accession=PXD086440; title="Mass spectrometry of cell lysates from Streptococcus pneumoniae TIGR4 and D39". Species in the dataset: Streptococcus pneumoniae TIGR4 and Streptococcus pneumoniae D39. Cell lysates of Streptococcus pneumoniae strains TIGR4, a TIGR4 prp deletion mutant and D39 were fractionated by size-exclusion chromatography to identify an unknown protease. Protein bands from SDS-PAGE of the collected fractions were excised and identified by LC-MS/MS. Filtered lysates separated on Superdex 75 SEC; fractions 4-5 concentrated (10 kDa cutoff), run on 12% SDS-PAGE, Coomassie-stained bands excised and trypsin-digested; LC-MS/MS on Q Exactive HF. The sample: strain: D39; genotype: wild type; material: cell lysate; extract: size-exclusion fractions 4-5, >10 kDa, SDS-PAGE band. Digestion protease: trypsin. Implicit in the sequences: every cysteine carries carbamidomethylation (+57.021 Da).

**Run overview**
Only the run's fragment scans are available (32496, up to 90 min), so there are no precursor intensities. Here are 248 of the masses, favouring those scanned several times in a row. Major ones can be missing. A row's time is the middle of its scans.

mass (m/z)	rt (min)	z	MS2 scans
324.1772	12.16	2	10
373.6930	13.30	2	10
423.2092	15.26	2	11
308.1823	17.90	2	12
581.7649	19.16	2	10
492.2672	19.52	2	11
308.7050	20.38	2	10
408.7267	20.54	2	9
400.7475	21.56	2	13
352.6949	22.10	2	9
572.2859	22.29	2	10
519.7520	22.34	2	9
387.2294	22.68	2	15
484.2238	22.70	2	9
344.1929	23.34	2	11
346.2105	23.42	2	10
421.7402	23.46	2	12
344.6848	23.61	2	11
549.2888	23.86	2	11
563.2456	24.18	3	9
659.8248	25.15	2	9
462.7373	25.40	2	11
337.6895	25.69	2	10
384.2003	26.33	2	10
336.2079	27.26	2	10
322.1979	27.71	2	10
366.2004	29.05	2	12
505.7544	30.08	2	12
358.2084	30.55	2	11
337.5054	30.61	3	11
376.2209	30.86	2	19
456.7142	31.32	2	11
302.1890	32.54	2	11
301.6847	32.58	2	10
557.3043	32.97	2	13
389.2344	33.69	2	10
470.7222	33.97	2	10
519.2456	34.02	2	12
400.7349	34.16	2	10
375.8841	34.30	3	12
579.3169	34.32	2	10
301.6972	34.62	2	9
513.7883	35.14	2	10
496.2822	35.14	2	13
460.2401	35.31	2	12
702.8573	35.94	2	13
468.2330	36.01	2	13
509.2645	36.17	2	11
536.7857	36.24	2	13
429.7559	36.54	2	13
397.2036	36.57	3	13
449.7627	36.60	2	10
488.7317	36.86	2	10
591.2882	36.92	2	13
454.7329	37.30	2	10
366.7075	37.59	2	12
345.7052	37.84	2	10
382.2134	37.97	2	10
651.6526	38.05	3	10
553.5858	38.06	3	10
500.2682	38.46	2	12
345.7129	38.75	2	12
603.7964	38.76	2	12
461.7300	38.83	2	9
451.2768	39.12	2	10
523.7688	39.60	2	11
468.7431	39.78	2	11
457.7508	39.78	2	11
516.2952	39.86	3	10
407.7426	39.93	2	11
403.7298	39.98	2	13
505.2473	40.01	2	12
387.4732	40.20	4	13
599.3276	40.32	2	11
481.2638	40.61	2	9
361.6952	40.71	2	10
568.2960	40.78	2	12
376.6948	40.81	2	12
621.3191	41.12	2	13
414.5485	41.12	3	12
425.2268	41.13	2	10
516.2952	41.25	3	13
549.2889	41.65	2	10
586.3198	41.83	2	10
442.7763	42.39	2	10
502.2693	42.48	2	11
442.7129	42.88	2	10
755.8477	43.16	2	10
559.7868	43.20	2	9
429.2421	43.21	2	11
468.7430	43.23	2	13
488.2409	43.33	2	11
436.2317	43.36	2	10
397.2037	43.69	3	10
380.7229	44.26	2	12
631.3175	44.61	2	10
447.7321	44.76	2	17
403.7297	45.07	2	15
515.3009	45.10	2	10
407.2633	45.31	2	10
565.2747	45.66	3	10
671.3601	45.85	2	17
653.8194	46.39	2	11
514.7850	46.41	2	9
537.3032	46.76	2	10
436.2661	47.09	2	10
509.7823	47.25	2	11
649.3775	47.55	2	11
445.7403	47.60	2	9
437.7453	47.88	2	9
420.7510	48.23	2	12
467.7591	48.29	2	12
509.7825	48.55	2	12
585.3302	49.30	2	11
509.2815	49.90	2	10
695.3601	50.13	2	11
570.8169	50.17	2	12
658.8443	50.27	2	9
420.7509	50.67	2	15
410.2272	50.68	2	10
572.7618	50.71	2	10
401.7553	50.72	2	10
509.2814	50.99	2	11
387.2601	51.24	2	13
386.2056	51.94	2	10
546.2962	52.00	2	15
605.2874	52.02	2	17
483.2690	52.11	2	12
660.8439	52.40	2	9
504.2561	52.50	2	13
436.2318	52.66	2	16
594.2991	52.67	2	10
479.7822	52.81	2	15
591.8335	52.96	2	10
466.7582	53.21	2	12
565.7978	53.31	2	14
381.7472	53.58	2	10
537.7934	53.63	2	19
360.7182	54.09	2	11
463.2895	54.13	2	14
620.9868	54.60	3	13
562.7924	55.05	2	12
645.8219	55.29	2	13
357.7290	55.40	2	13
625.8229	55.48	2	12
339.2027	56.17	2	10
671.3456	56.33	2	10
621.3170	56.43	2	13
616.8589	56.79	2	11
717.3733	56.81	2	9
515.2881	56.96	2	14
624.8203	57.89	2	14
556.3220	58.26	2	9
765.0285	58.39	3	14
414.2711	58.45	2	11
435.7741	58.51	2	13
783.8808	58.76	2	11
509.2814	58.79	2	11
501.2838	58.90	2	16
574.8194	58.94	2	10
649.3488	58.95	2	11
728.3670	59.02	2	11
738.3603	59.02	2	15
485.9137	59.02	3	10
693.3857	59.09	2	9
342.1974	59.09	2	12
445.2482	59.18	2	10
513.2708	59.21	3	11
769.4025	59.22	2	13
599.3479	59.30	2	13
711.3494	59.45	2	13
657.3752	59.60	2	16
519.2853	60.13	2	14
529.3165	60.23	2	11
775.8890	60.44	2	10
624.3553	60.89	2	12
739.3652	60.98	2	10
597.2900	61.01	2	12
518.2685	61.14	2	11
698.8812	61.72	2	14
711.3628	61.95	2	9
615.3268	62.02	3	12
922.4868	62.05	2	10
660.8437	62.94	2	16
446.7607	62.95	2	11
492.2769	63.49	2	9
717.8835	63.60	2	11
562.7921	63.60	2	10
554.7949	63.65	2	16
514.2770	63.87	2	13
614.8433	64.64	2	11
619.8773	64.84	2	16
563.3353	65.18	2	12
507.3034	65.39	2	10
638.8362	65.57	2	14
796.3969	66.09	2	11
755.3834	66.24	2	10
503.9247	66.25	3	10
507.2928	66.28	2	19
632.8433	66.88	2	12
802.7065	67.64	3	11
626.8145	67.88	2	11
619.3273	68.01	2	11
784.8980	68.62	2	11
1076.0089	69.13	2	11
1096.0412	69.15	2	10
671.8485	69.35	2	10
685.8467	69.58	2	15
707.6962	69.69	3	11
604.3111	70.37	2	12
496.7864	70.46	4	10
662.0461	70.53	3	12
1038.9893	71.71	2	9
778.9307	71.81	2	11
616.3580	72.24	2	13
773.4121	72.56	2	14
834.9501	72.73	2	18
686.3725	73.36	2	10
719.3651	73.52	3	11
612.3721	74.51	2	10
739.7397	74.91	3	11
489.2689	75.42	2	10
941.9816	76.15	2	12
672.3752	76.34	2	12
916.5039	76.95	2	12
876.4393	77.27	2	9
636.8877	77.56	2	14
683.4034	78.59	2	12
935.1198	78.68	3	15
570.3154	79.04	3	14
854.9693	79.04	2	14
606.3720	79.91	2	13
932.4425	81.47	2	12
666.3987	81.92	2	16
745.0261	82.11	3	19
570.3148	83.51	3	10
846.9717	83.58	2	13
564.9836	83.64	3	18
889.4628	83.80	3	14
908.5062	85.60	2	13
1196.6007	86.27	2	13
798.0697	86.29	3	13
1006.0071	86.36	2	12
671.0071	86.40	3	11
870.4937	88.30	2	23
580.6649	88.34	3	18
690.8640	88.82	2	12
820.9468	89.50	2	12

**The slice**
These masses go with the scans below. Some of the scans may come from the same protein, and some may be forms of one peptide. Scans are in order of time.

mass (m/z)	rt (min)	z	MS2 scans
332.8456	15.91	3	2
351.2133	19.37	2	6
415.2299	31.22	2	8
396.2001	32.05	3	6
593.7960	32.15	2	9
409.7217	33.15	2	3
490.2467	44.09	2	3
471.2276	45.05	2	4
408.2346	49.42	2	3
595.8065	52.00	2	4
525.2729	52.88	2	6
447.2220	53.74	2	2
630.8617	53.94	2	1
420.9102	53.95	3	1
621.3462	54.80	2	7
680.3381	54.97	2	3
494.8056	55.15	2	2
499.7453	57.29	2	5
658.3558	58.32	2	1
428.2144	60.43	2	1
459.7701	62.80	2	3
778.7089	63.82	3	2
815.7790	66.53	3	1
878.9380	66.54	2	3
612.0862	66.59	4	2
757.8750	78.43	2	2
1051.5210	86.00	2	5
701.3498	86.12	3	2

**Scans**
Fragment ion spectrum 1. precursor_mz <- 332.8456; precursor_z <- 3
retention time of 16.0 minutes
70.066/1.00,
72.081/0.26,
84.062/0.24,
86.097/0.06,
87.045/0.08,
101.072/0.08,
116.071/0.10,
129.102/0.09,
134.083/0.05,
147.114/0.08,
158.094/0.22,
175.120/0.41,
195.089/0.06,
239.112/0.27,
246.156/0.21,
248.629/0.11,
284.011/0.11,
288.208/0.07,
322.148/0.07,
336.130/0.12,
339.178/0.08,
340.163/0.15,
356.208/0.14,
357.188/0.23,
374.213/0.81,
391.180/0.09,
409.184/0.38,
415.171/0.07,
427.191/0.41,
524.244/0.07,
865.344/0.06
Matched peaks: {"y1+ +R": 175.120, "y2+ +A": 246.156, "y3+ +Q": 374.213, "b2+ +TH": 239.112, "b3+ +T": 340.163, "b4+ +S": 427.191, "b5+ +P": 524.244, "y1-NH3+": 158.094, "y3-NH3+": 357.188, "b3-H2O+": 322.148, "b4-H2O+": 409.184, "imm. P": 70.066, "imm. V": 72.081, "imm. Q": 101.072}
Rank 1: THTSPVQAR
Confidence: very strong
Source protein: Phenylalanine--tRNA ligase alpha subunit (pheS, Q04LU1)

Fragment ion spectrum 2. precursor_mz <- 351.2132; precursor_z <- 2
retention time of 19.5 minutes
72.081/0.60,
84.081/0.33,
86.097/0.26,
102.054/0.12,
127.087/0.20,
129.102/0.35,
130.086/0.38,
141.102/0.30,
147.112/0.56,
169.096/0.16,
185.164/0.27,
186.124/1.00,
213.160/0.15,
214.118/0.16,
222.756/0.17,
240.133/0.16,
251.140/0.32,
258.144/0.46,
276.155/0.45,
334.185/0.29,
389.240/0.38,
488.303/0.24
Matched peaks: no ion series assigned
Rank 1: unidentified

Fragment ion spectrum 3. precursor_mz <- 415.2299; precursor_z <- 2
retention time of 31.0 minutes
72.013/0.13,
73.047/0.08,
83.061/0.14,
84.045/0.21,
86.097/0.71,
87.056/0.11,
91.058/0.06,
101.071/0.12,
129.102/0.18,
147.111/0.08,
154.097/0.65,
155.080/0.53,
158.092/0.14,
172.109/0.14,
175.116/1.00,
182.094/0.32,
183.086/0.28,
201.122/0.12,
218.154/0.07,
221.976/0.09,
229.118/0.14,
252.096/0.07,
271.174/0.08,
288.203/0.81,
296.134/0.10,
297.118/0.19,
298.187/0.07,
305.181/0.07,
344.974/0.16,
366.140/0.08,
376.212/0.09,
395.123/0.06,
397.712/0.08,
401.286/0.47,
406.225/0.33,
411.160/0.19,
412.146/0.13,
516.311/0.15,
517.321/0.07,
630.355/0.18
Matched peaks: {"y1+ +R": 175.116, "y2+ +I": 288.203, "y3+ +I": 401.286, "y4+ +D": 516.311, "y5+ +N": 630.355, "y1-NH3+": 158.092, "y2-NH3+": 271.174, "b2-H2O+": 182.094, "b3-H2O+": 296.134, "b3-NH3+": 297.118, "b4-H2O+": 411.160, "b4-NH3+": 412.146, "a1+": 101.071, "a2+": 172.109, "precursor-H2O++": 406.225, "internal DI-CO": 201.122, "internal DI": 229.118, "imm. Q-NH3": 84.045, "imm. L/I": 86.097, "imm. N": 87.056}
Rank 1: QANDIIR
Confidence: very strong
Source protein: Adenylosuccinate lyase (purB, A0A0H2ZQC4)

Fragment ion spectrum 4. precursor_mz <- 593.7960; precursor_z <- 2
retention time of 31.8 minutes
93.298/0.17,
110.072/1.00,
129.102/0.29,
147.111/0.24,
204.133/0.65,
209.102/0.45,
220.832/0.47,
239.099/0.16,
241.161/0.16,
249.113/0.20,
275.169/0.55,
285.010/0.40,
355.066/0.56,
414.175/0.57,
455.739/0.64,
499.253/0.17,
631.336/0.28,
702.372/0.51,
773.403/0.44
Matched peaks: {"y1+ +K": 147.111, "y2+ +G": 204.133, "y3+ +A": 275.169, "y7+": 631.336, "y8+ +A": 702.372, "y9+ +A": 773.403, "y10++ +H": 455.739, "b3+ +FEH": 414.175, "y1-H2O+": 129.102, "internal HA": 209.102, "imm. H": 110.072}
Rank 1: FEHAAAGVEAGK
Confidence: very strong
Source protein: Adenylosuccinate lyase (purB, A0A0H2ZQC4)

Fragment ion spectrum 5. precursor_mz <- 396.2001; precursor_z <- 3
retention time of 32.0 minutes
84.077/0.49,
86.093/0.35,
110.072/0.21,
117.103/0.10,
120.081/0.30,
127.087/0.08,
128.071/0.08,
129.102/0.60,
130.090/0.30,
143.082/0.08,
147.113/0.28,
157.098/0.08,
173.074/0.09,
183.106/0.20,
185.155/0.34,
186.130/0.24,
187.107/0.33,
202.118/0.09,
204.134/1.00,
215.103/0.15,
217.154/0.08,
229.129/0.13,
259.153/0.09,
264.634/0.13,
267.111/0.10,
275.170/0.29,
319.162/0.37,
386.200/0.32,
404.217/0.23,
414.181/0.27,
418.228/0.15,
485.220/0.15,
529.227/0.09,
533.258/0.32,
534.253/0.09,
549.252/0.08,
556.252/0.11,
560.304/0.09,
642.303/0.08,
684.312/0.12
The same neutral mass as scan 4, at another charge and at about the same time. Shared peaks include that scan's b3+, y1+, y2+ and y3+.
Matched peaks: {"y1+ +K": 147.113, "y2+ +G": 204.134, "y3+ +A": 275.170, "y4+ +E": 404.217, "y6+ +GV": 560.304, "b3+ +FEH": 414.181, "b4+ +A": 485.220, "b5+ +A": 556.252, "b7+ +AG": 684.312, "y1-H2O+": 129.102, "y2-NH3+": 187.107, "y4-H2O+": 386.200, "internal AA": 143.082, "internal GV": 157.098, "internal EH": 267.111, "imm. H": 110.072, "imm. F": 120.081}
Rank 1: FEHAAAGVEAGK
Confidence: very strong
Source protein: Adenylosuccinate lyase (purB, A0A0H2ZQC4)

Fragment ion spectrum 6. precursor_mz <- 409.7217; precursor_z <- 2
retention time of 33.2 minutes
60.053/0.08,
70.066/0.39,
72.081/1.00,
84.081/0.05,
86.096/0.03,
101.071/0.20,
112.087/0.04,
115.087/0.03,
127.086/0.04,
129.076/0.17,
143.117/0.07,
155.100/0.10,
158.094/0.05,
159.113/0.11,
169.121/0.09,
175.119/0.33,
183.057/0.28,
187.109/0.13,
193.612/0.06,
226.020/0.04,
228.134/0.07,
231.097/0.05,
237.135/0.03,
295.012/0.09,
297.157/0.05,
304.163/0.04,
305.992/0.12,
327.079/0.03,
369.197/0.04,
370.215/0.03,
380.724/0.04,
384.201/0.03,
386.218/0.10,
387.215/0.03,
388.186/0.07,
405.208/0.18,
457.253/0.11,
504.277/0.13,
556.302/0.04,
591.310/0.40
Matched peaks: {"y1+ +R": 175.119, "y2+ +E": 304.163, "y3+ +T": 405.208, "y4+ +V": 504.277, "y5+ +S": 591.310, "b3+ +GAV": 228.134, "y1-NH3+": 158.094, "y3-NH3+": 388.186, "b4-H2O+": 297.157, "a2+": 101.071, "internal VS-CO": 159.113, "internal VS": 187.109, "internal TE": 231.097, "imm. V": 72.081, "imm. R-NH3": 112.087}
Rank 1: GAVSVTER
Confidence: very strong
Source protein: Glycine--tRNA ligase alpha subunit (glyQ, Q04JM7)

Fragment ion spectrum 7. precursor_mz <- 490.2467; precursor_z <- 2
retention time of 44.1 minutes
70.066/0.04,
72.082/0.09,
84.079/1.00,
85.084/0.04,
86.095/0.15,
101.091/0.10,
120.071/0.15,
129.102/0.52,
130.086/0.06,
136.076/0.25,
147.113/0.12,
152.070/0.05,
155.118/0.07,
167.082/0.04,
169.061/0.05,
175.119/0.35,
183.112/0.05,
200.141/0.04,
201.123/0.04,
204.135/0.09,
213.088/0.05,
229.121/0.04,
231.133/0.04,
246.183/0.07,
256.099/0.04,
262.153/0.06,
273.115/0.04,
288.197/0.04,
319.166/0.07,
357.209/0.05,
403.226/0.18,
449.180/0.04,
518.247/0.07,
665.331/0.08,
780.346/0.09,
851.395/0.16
Matched peaks: {"y1+ +R": 175.119, "y3+ +ID": 403.226, "y4+ +D": 518.247, "y5+ +F": 665.331, "y6+ +D": 780.346, "y7+ +A": 851.395, "b2+ +KA": 200.141, "y2-NH3+": 273.115, "b2-NH3+": 183.112, "imm. K-NH3": 84.079, "imm. L/I": 86.095}
Rank 1: KADFDIDR
Confidence: very strong
Source protein: Adenylosuccinate lyase (purB, A0A0H2ZQC4)

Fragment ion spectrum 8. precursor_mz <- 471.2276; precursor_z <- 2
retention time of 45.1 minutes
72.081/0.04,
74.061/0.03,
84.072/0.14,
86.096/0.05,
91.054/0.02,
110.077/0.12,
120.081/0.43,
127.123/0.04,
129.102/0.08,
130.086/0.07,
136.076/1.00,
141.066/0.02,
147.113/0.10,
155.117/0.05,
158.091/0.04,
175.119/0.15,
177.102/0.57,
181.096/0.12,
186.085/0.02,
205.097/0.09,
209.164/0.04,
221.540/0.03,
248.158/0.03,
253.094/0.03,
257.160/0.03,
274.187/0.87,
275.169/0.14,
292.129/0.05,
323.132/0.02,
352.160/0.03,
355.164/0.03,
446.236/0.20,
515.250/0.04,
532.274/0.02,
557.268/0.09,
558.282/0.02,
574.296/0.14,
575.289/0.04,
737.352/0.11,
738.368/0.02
Matched peaks: {"y1+ +R": 175.119, "y2+ +V": 274.187, "y4+ +GD": 446.236, "y5+ +Q": 574.296, "y6+ +Y": 737.352, "b2+ +GF": 205.097, "y1-NH3+": 158.091, "y2-NH3+": 257.160, "y5-NH3+": 557.268, "a2+": 177.102, "internal QG": 186.085, "internal YQ": 292.129, "imm. V": 72.081, "imm. F": 120.081, "imm. Y": 136.076}
Rank 1: GFYQGDVR
Confidence: very strong
Source protein: Phenylalanine--tRNA ligase alpha subunit (pheS, Q04LU1)

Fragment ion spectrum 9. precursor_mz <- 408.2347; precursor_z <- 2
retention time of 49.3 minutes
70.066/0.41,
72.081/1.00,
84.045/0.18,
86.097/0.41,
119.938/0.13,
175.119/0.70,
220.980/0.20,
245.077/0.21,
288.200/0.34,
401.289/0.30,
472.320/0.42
Matched peaks: {"y1+ +R": 175.119, "y2+ +I": 288.200, "y3+ +L": 401.289, "y4+ +A": 472.320, "b2+ +ED": 245.077, "imm. V": 72.081, "imm. E-H2O": 84.045, "imm. L/I": 86.097}
Rank 1: EDVALIR
Confidence: very strong
Source protein: Adenylosuccinate lyase (purB, A0A0H2ZQC4)

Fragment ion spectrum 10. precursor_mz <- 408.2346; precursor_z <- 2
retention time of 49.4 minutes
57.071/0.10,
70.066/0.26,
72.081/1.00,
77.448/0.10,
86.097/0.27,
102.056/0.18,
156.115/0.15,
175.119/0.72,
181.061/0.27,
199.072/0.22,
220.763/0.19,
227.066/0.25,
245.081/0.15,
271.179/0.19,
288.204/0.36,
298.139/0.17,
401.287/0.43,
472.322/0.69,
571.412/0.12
The same precursor as scan 9 and at about the same time. The peaks in common include that scan's b2+, y1+, y2+, y3+ and y4+.
Matched peaks: {"y1+ +R": 175.119, "y2+ +I": 288.204, "y3+ +L": 401.287, "y4+ +A": 472.322, "b2+ +ED": 245.081, "y2-NH3+": 271.179, "b2-H2O+": 227.066, "a1+": 102.056, "imm. V": 72.081, "imm. L/I": 86.097}
Rank 1: EDVALIR
Confidence: very strong
Source protein: Adenylosuccinate lyase (purB, A0A0H2ZQC4)

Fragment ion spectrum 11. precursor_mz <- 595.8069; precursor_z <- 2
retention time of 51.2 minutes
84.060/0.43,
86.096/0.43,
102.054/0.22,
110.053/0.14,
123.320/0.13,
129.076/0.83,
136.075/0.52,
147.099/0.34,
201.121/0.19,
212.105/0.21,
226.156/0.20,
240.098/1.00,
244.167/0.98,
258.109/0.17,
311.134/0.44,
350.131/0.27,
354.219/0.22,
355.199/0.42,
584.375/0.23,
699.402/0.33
Matched peaks: {"y2+ +PK": 244.167, "y5+ +LVQ": 584.375, "y6+ +D": 699.402, "b2+ +EQ": 258.109, "y2-H2O+": 226.156, "y3-NH3+": 355.199, "b2-H2O+": 240.098, "b3-H2O+": 311.134, "a1+": 102.054, "imm. L/I": 86.096, "imm. Y": 136.075}
Rank 1: EQAYDLVQPK
Confidence: strong
Source protein: Adenylosuccinate lyase (purB, A0A0H2ZQC4)

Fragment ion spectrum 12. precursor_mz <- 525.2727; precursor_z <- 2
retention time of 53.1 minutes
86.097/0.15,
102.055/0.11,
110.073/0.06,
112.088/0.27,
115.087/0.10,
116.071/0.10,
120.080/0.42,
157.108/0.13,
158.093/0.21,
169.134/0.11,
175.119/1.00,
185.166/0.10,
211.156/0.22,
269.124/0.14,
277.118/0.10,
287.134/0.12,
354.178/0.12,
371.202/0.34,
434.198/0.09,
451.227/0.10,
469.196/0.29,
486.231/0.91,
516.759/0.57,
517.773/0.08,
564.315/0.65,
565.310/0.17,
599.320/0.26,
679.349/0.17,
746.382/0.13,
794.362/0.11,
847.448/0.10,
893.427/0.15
Matched peaks: {"y1+ +R": 175.119, "y3+ +FE": 451.227, "y4+ +I": 564.315, "y5+ +D": 679.349, "y6+ +D": 794.362, "y7+ +V": 893.427, "b3+ +RVD": 371.202, "b4+ +D": 486.231, "b5+ +I": 599.320, "b6+ +F": 746.382, "y1-H2O+": 157.108, "y1-NH3+": 158.093, "y2-NH3+": 287.134, "y3-NH3+": 434.198, "b3-NH3+": 354.178, "b4-NH3+": 469.196, "precursor-NH3++": 516.759, "internal FE": 277.118, "imm. L/I": 86.097, "imm. E": 102.055, "imm. R-NH3": 112.088, "imm. F": 120.080}
Rank 1: RVDDIFER
Confidence: very strong
Source protein: Adenylosuccinate lyase (purB, A0A0H2ZQC4)

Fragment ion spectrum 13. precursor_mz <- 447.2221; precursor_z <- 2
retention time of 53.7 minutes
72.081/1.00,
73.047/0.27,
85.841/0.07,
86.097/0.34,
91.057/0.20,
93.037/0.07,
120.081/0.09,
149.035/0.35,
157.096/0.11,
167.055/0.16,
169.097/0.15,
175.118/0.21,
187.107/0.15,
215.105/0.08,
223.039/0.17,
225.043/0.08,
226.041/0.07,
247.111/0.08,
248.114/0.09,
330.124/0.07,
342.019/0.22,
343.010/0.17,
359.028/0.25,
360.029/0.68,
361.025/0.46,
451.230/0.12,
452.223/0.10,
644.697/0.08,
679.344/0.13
Compared with scan 12, the neutral mass is about 156.10 Da lighter. Recurring here: that scan's y1+, y3+ and y5+. Shifted by that mass: scan 12's b3+ to 215.105 (b2+ here), b4+ to 330.124 (b3+ here).
Matched peaks: {"y1+ +R": 175.118, "y3+ +FE": 451.230, "y5+ +DI": 679.344, "b2+ +VD": 215.105, "b3+ +D": 330.124, "a2+": 187.107, "imm. V": 72.081, "imm. L/I": 86.097, "imm. F": 120.081}
Rank 1: VDDIFER
Confidence: strong
Source protein: Adenylosuccinate lyase (purB, A0A0H2ZQC4)

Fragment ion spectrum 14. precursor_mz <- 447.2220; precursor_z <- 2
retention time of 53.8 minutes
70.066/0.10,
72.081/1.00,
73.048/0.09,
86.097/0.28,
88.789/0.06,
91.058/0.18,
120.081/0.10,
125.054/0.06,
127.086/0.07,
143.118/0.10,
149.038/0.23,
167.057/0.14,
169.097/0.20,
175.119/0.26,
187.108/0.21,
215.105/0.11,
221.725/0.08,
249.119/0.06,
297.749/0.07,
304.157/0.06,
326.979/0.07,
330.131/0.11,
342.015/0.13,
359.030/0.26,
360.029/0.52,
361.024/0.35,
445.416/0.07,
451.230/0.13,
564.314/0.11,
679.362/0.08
Same precursor as scan 13 and at about the same time. Recurring here: that scan's b2+, b3+, y1+ and y3+.
Matched peaks: {"y1+ +R": 175.119, "y2+ +E": 304.157, "y3+ +F": 451.230, "y4+ +I": 564.314, "b2+ +VD": 215.105, "b3+ +D": 330.131, "a2+": 187.108, "imm. V": 72.081, "imm. L/I": 86.097, "imm. F": 120.081}
Rank 1: VDDIFER
Confidence: very strong
Source protein: Adenylosuccinate lyase (purB, A0A0H2ZQC4)

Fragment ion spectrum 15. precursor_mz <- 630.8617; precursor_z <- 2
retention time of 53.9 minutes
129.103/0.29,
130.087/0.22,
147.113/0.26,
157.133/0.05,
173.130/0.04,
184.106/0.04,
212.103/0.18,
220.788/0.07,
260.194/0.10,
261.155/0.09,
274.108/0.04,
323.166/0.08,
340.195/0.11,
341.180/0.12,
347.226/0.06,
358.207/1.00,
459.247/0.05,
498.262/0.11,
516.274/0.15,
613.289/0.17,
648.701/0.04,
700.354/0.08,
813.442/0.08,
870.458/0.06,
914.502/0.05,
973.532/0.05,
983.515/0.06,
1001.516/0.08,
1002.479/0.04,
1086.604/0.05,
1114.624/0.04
Matched peaks: {"y1+ +K": 147.113, "y2+ +L": 260.194, "y3+ +S": 347.226, "b6+": 700.354, "b7+ +L": 813.442, "b8+ +T": 914.502, "b9+ +S": 1001.516, "b10+ +L": 1114.624, "y1-H2O+": 129.103, "y1-NH3+": 130.087, "b9-H2O+": 983.515, "a2+": 157.133, "a10+": 1086.604}
Rank 1: ALREETLTSLK
Confidence: very strong
Source protein: Phenylalanine--tRNA ligase alpha subunit (pheS, Q04LU1)

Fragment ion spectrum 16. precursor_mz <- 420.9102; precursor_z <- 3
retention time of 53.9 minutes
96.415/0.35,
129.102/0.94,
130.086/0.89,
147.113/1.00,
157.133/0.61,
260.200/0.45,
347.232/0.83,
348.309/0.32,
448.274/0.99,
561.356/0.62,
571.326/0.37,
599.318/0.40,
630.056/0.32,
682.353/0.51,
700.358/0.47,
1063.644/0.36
Same neutral mass as scan 15, at another charge and at about the same time. The peaks in common include that scan's b6+, y1+, y2+ and y3+.
Matched peaks: {"y1+ +K": 147.113, "y2+ +L": 260.200, "y3+ +S": 347.232, "y4+ +T": 448.274, "y5+ +L": 561.356, "b5+": 599.318, "b6+ +T": 700.358, "y1-H2O+": 129.102, "y1-NH3+": 130.086, "b6-H2O+": 682.353, "a2+": 157.133}
Rank 1: ALREETLTSLK
Confidence: very strong
Source protein: Phenylalanine--tRNA ligase alpha subunit (pheS, Q04LU1)

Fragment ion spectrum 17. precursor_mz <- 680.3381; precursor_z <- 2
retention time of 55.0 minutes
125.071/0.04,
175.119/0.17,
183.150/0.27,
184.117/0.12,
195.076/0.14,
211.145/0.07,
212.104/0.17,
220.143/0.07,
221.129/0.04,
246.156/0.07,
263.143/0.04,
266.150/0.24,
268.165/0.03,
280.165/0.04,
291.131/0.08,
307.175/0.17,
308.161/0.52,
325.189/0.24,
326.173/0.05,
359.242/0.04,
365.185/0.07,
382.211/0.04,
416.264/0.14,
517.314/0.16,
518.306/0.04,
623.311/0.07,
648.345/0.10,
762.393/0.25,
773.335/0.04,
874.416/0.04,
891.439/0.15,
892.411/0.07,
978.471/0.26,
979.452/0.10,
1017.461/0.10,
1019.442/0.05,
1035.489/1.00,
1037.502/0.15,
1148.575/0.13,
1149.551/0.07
Matched peaks: {"y1+ +R": 175.119, "y2+ +A": 246.156, "y3+ +L": 359.242, "y4+ +G": 416.264, "y5+ +T": 517.314, "y6+ +M": 648.345, "y7+ +N": 762.393, "y8+ +E": 891.439, "y9+ +S": 978.471, "y10+ +G": 1035.489, "y11+ +I": 1148.575, "y12++ +P": 623.311, "b2+ +NP": 212.104, "b3+ +I": 325.189, "b4+ +G": 382.211, "y8-NH3+": 874.416, "b2-NH3+": 195.076, "b3-H2O+": 307.175, "b3-NH3+": 308.161, "b4-NH3+": 365.185, "internal PI-CO": 183.150, "internal PI": 211.145, "internal PIG": 268.165}
Rank 1: NPIGSENMTGLAR
Confidence: very strong
Source protein: Adenylosuccinate lyase (purB, A0A0H2ZQC4)

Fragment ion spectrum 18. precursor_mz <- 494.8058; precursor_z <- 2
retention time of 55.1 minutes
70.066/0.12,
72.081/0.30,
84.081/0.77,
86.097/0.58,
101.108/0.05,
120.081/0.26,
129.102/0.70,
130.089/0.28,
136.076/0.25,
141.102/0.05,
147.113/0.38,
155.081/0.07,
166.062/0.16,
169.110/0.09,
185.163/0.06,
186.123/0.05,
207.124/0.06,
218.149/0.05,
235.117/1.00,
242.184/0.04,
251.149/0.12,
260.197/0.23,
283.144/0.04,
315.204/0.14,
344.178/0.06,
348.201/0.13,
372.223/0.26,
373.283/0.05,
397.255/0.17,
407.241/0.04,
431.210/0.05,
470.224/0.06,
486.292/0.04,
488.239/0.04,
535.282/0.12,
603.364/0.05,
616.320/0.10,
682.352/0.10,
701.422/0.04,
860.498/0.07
Matched peaks: {"y1+ +K": 147.113, "y2+ +L": 260.197, "y3+ +I": 373.283, "y5+ +TE": 603.364, "y8+ +GSL": 860.498, "b2+ +KG": 186.123, "b6+": 616.320, "y1-H2O+": 129.102, "y2-H2O+": 242.184, "a1+": 101.108, "precursor-NH3++": 486.292, "internal LTE": 344.178, "internal SLTE": 431.210, "imm. K-NH3": 84.081, "imm. L/I": 86.097}
Rank 1: KGSLTEILK
Confidence: very strong
Source protein: Phenylalanine--tRNA ligase alpha subunit (pheS, Q04LU1)

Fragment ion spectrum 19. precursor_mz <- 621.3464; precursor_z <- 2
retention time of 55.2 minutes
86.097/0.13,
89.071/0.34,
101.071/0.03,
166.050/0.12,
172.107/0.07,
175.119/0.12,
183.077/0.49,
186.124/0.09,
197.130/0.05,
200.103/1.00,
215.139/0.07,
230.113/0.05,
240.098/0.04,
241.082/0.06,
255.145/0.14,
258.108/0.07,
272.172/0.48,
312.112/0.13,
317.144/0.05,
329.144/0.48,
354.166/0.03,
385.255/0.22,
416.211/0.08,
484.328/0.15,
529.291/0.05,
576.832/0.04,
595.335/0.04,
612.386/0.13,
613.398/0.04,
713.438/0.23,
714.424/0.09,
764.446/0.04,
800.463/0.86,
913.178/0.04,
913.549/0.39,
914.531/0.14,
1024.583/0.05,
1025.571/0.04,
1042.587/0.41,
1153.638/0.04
Matched peaks: {"y1+ +R": 175.119, "y2+ +P": 272.172, "y3+ +L": 385.255, "y4+ +V": 484.328, "y5+ +Q": 612.386, "y6+ +T": 713.438, "y7+ +S": 800.463, "y8+ +I": 913.549, "y9+ +E": 1042.587, "b2+ +AQ": 200.103, "b3+ +E": 329.144, "y2-NH3+": 255.145, "y9-H2O+": 1024.583, "y9-NH3+": 1025.571, "y10-NH3+": 1153.638, "y10-H2O++": 576.832, "b2-NH3+": 183.077, "a2+": 172.107, "internal TQ": 230.113, "internal QE-H2O": 240.098, "internal QE": 258.108, "internal STQ": 317.144, "internal STQV": 416.211, "imm. L/I": 86.097, "imm. Q": 101.071}
Rank 1: AQEISTQVLPR
Confidence: very strong
Source protein: Adenylosuccinate lyase (purB, A0A0H2ZQC4)

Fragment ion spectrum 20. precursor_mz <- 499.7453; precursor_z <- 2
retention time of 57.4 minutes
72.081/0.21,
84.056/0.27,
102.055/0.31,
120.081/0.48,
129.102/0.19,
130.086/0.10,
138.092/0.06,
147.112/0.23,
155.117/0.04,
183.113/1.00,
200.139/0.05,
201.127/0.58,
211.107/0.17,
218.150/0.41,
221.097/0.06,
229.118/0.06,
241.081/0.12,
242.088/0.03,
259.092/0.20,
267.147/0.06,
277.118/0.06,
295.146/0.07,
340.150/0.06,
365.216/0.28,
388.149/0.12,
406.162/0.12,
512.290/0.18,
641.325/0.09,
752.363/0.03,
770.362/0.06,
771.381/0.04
Matched peaks: {"y1+ +K": 147.112, "y2+ +A": 218.150, "y3+ +F": 365.216, "y4+ +F": 512.290, "y5+ +E": 641.325, "y6+ +E": 770.362, "b2+ +EV": 229.118, "y1-H2O+": 129.102, "y1-NH3+": 130.086, "y2-H2O+": 200.139, "y6-H2O+": 752.363, "b2-H2O+": 211.107, "b3-H2O+": 340.150, "a1+": 102.055, "a2+": 201.127, "internal EE-H2O": 241.081, "internal EE": 259.092, "internal EF": 277.118, "imm. V": 72.081, "imm. F": 120.081}
Rank 1: EVEEFFAK
Confidence: very strong
Source protein: Adenylosuccinate lyase (purB, A0A0H2ZQC4)

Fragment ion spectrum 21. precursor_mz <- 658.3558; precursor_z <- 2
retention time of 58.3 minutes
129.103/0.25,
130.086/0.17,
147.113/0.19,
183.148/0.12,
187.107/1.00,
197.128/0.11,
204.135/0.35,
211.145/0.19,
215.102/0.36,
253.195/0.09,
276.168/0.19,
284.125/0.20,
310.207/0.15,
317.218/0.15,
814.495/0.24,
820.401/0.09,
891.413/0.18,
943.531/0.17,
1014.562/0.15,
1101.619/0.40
Matched peaks: {"y1+ +K": 147.113, "y2+ +G": 204.135, "y3+ +I": 317.218, "y7+": 814.495, "y8+ +E": 943.531, "y10+ +SA": 1101.619, "b2+ +DV": 215.102, "y1-H2O+": 129.103, "y1-NH3+": 130.086, "b3-H2O+": 284.125, "a2+": 187.107, "internal PI-CO": 183.148, "internal PI": 211.145}
Rank 1: DVSAEMRPIIGK
Confidence: very strong
Source protein: Phenylalanine--tRNA ligase alpha subunit (pheS, Q04LU1)

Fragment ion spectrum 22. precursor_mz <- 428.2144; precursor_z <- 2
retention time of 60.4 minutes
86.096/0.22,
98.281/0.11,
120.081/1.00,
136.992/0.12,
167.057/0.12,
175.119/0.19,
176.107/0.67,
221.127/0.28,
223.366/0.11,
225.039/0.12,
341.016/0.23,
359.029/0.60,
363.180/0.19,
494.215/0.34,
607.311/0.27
Matched peaks: {"y1+ +R": 175.119, "y3+ +MG": 363.180, "y4+ +M": 494.215, "y5+ +I": 607.311, "a2+": 221.127, "imm. L/I": 86.096, "imm. F": 120.081}
Rank 1: FTIMMGR
Confidence: very strong
Source protein: Adenylosuccinate lyase (purB, A0A0H2ZQC4)

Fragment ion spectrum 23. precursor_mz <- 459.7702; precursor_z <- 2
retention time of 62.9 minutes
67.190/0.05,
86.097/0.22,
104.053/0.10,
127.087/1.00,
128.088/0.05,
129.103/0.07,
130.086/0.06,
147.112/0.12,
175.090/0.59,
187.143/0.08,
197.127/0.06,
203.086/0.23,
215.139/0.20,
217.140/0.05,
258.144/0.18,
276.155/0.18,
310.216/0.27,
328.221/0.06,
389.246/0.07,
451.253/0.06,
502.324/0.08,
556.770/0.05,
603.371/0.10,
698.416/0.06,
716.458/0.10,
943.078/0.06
Matched peaks: {"y1+ +K": 147.112, "y2+ +E": 276.155, "y3+ +I": 389.246, "y4+ +L": 502.324, "y5+ +T": 603.371, "y6+ +L": 716.458, "b2+ +AM": 203.086, "y1-H2O+": 129.103, "y1-NH3+": 130.086, "y2-H2O+": 258.144, "a2+": 175.090, "precursor-NH3++": 451.253, "internal LT-CO": 187.143, "internal LT-H2O": 197.127, "internal LT": 215.139, "internal LTL": 328.221, "imm. L/I": 86.097, "imm. M": 104.053}
Rank 1: AMLTLIEK
Confidence: very strong
Source protein: Adenylosuccinate lyase (purB, A0A0H2ZQC4)

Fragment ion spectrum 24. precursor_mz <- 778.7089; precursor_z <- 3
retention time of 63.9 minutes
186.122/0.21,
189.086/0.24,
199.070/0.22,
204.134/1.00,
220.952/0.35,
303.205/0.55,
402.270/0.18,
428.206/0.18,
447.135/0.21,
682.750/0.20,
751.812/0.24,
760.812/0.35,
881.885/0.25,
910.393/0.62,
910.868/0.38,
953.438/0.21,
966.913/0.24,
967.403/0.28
Matched peaks: {"y2+ +GK": 204.134, "y3+ +V": 303.205, "y4+ +V": 402.270, "b4+": 447.135, "b13++": 760.812, "b15++ +IE": 881.885, "b16++ +G": 910.393, "b17++ +L": 966.913, "y2-H2O+": 186.122, "b2-H2O+": 199.070, "b13-H2O++": 751.812, "a2+": 189.086}
Rank 1: DTDDATHSHQFHQIEGLVVGK
Confidence: strong
Source protein: Phenylalanine--tRNA ligase alpha subunit (pheS, Q04LU1)

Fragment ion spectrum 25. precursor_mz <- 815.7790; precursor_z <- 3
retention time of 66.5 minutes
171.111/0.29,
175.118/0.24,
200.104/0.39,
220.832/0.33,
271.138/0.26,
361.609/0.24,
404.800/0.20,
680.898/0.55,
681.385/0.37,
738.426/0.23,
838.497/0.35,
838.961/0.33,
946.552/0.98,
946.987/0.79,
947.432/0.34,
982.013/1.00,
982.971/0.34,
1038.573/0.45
Matched peaks: {"y1+ +R": 175.118, "y13++": 680.898, "y19++": 982.013, "y20++ +L": 1038.573, "b2+ +VA": 171.111, "internal AAQ": 271.138}
Rank 1: VAAQLASESIDVTLPGRPVATGHR
Confidence: weak
Source protein: Phenylalanine--tRNA ligase alpha subunit (pheS, Q04LU1), if the peptide is right

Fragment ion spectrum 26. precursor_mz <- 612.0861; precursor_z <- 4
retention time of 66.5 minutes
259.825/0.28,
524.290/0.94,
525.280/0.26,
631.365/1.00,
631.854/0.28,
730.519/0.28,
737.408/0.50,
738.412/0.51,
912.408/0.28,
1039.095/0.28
Matched peaks: {"y7+": 737.408, "y10++ +PGR": 524.290, "y12++ +TL": 631.365, "y14++ +DV": 738.412}
Rank 1: VAAQLASESIDVTLPGRPVATGHR
Confidence: weak
Source protein: Phenylalanine--tRNA ligase alpha subunit (pheS, Q04LU1), if the peptide is right

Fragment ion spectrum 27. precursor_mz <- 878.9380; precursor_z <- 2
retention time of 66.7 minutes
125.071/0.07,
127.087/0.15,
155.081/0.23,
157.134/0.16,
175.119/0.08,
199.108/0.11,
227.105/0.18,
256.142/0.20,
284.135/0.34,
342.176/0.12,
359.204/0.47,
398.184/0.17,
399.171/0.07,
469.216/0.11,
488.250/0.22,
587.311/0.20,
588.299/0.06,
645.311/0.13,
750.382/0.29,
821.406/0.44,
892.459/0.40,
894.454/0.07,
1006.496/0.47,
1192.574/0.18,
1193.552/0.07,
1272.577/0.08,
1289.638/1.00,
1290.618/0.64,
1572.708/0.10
Matched peaks: {"y1+ +R": 175.119, "y3+ +PS": 359.204, "y4+ +E": 488.250, "y5+ +V": 587.311, "y6+ +Y": 750.382, "y7+ +A": 821.406, "y8+ +A": 892.459, "y9+ +N": 1006.496, "y10+ +W": 1192.574, "y11+ +P": 1289.638, "y11++": 645.311, "y3-NH3+": 342.176, "y11-NH3+": 1272.577, "a2+": 157.134, "internal GP-CO": 127.087, "internal GP": 155.081, "internal PE-CO": 199.108, "internal PE": 227.105, "internal PWN": 398.184, "internal PWNA": 469.216}
Rank 1: AIGPEPWNAAYVEPSR
Confidence: very strong
Source protein: Glycine--tRNA ligase alpha subunit (glyQ, Q04JM7)

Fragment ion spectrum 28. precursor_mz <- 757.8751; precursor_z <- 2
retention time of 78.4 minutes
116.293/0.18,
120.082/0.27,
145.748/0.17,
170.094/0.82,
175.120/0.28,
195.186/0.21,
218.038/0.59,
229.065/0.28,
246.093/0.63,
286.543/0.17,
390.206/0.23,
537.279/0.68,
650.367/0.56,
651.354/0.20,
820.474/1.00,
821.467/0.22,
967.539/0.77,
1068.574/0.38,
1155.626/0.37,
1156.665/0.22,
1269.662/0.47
Matched peaks: {"y1+ +R": 175.120, "y3+ +SQ": 390.206, "y4+ +F": 537.279, "y5+ +I": 650.367, "y7+ +GL": 820.474, "y8+ +F": 967.539, "y9+ +T": 1068.574, "y10+ +S": 1155.626, "y11+ +N": 1269.662, "b2+ +NM": 246.093, "b2-NH3+": 229.065, "imm. F": 120.082}
Rank 1: NMNSTFGLIFSQR
Confidence: very strong
Source protein: Adenylosuccinate lyase (purB, A0A0H2ZQC4)

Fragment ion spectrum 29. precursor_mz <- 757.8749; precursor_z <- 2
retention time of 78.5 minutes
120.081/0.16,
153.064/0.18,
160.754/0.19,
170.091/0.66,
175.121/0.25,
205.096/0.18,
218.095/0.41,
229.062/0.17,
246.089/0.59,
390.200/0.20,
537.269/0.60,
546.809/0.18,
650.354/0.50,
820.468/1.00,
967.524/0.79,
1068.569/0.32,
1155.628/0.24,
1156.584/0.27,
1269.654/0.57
The same precursor as scan 28 and at about the same time. Recurring here: that scan's y3+, y4+, y5+, y7+, y8+, y9+, y10+ and y11+.
Matched peaks: {"y1+ +R": 175.121, "y3+ +SQ": 390.200, "y4+ +F": 537.269, "y5+ +I": 650.354, "y7+ +GL": 820.468, "y8+ +F": 967.524, "y9+ +T": 1068.569, "y10+ +S": 1155.628, "y11+ +N": 1269.654, "b2+ +NM": 246.089, "b2-NH3+": 229.062, "a2+": 218.095, "internal FG": 205.096, "imm. F": 120.081}
Rank 1: NMNSTFGLIFSQR
Confidence: very strong
Source protein: Adenylosuccinate lyase (purB, A0A0H2ZQC4)

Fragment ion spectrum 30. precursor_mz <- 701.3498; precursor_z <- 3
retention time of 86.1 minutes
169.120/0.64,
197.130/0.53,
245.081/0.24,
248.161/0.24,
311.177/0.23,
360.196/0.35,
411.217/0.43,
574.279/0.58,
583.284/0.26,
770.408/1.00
Matched peaks: {"y2+ +TK": 248.161, "y3+ +Y": 411.217, "y4+ +Y": 574.279, "y6+ +PV": 770.408, "b2-H2O+": 197.130}
Rank 1: LTQEEIDEIFNPVYYTK
Confidence: strong
Source protein: Adenylosuccinate lyase (purB, A0A0H2ZQC4)

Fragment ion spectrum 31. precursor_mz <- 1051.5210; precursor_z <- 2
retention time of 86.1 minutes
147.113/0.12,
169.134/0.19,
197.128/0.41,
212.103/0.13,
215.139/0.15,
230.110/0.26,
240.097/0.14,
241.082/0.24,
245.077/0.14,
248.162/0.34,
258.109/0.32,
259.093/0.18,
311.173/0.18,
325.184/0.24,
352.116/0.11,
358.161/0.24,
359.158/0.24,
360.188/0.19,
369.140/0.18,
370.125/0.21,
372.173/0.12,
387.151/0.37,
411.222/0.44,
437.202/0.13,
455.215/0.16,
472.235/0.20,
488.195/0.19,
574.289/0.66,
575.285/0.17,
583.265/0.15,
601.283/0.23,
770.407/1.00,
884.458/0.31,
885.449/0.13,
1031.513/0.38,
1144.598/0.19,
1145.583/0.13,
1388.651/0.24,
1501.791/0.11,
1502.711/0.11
The same neutral mass as scan 30, at another charge and at about the same time. The peaks in common include that scan's y2+, y3+, y4+ and y6+.
Matched peaks: {"y1+ +K": 147.113, "y2+ +T": 248.162, "y3+ +Y": 411.222, "y4+ +Y": 574.289, "y6+ +PV": 770.407, "y7+ +N": 884.458, "y8+ +F": 1031.513, "y9+ +I": 1144.598, "y11+ +DE": 1388.651, "b2+ +LT": 215.139, "b4+ +QE": 472.235, "b5+ +E": 601.283, "b2-H2O+": 197.128, "b3-H2O+": 325.184, "b4-NH3+": 455.215, "b5-H2O+": 583.265, "internal NP": 212.103, "internal QE-H2O": 240.097, "internal EE-H2O": 241.082, "internal DE": 245.077, "internal QE": 258.109, "internal EE": 259.093, "internal NPV": 311.173, "internal EID": 358.161, "internal TQE": 359.158, "internal QEE-H2O": 369.140, "internal EEI": 372.173, "internal QEE": 387.151, "internal TQEE": 488.195}
Rank 1: LTQEEIDEIFNPVYYTK
Confidence: very strong
Source protein: Adenylosuccinate lyase (purB, A0A0H2ZQC4)

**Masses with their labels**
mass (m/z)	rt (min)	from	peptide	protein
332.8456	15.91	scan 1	THTSPVQAR	pheS
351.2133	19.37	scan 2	not assigned	-
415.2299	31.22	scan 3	QANDIIR	purB
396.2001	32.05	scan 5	FEHAAAGVEAGK	purB
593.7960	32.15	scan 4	FEHAAAGVEAGK	purB
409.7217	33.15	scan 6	GAVSVTER	glyQ
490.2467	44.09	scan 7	KADFDIDR	purB
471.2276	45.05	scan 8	GFYQGDVR	pheS
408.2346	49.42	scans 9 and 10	EDVALIR	purB
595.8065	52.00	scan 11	EQAYDLVQPK	purB
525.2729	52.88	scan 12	RVDDIFER	purB
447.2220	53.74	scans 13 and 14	VDDIFER	purB
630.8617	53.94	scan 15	ALREETLTSLK	pheS
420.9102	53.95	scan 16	ALREETLTSLK	pheS
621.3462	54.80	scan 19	AQEISTQVLPR	purB
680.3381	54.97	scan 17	NPIGSENMTGLAR	purB
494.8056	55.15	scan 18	KGSLTEILK	pheS
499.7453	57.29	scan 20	EVEEFFAK	purB
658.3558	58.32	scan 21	DVSAEMRPIIGK	pheS
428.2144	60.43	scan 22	FTIMMGR	purB
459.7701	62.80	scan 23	AMLTLIEK	purB
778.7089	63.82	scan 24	DTDDATHSHQFHQIEGLVVGK	pheS
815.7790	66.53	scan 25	VAAQLASESIDVTLPGRPVATGHR (uncertain)	pheS, if the peptide is right
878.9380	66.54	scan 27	AIGPEPWNAAYVEPSR	glyQ
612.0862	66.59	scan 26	VAAQLASESIDVTLPGRPVATGHR (uncertain)	pheS, if the peptide is right
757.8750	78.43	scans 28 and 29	NMNSTFGLIFSQR	purB
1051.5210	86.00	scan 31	LTQEEIDEIFNPVYYTK	purB
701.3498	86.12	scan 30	LTQEEIDEIFNPVYYTK	purB

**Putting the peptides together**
- Scans 1, 8, 15, 16, 18, 21 and 24: 6 peptides of Phenylalanine--tRNA ligase alpha subunit (pheS, Q04LU1). These scans cover residues 10-20, 41-49, 53-64, 174-182, 206-226 and 335-342 of its 348 residues. Scans 25 and 26 may belong here too.
- Scans 3, 4, 5, 7, 9, 10, 11, 12, 13, 14, 17, 19, 20, 22, 23, 28, 29, 30 and 31: 14 peptides of Adenylosuccinate lyase (purB, A0A0H2ZQC4). These scans cover residues 43-49, 51-58, 108-114, 133-139, 168-179, 206-216, 250-257, 270-282, 344-364, 369-378 and 403-427 of its 432 residues.
- Scans 6 and 27: 2 peptides of Glycine--tRNA ligase alpha subunit (glyQ, Q04JM7). These scans cover residues 46-61 and 254-261 of its 305 residues.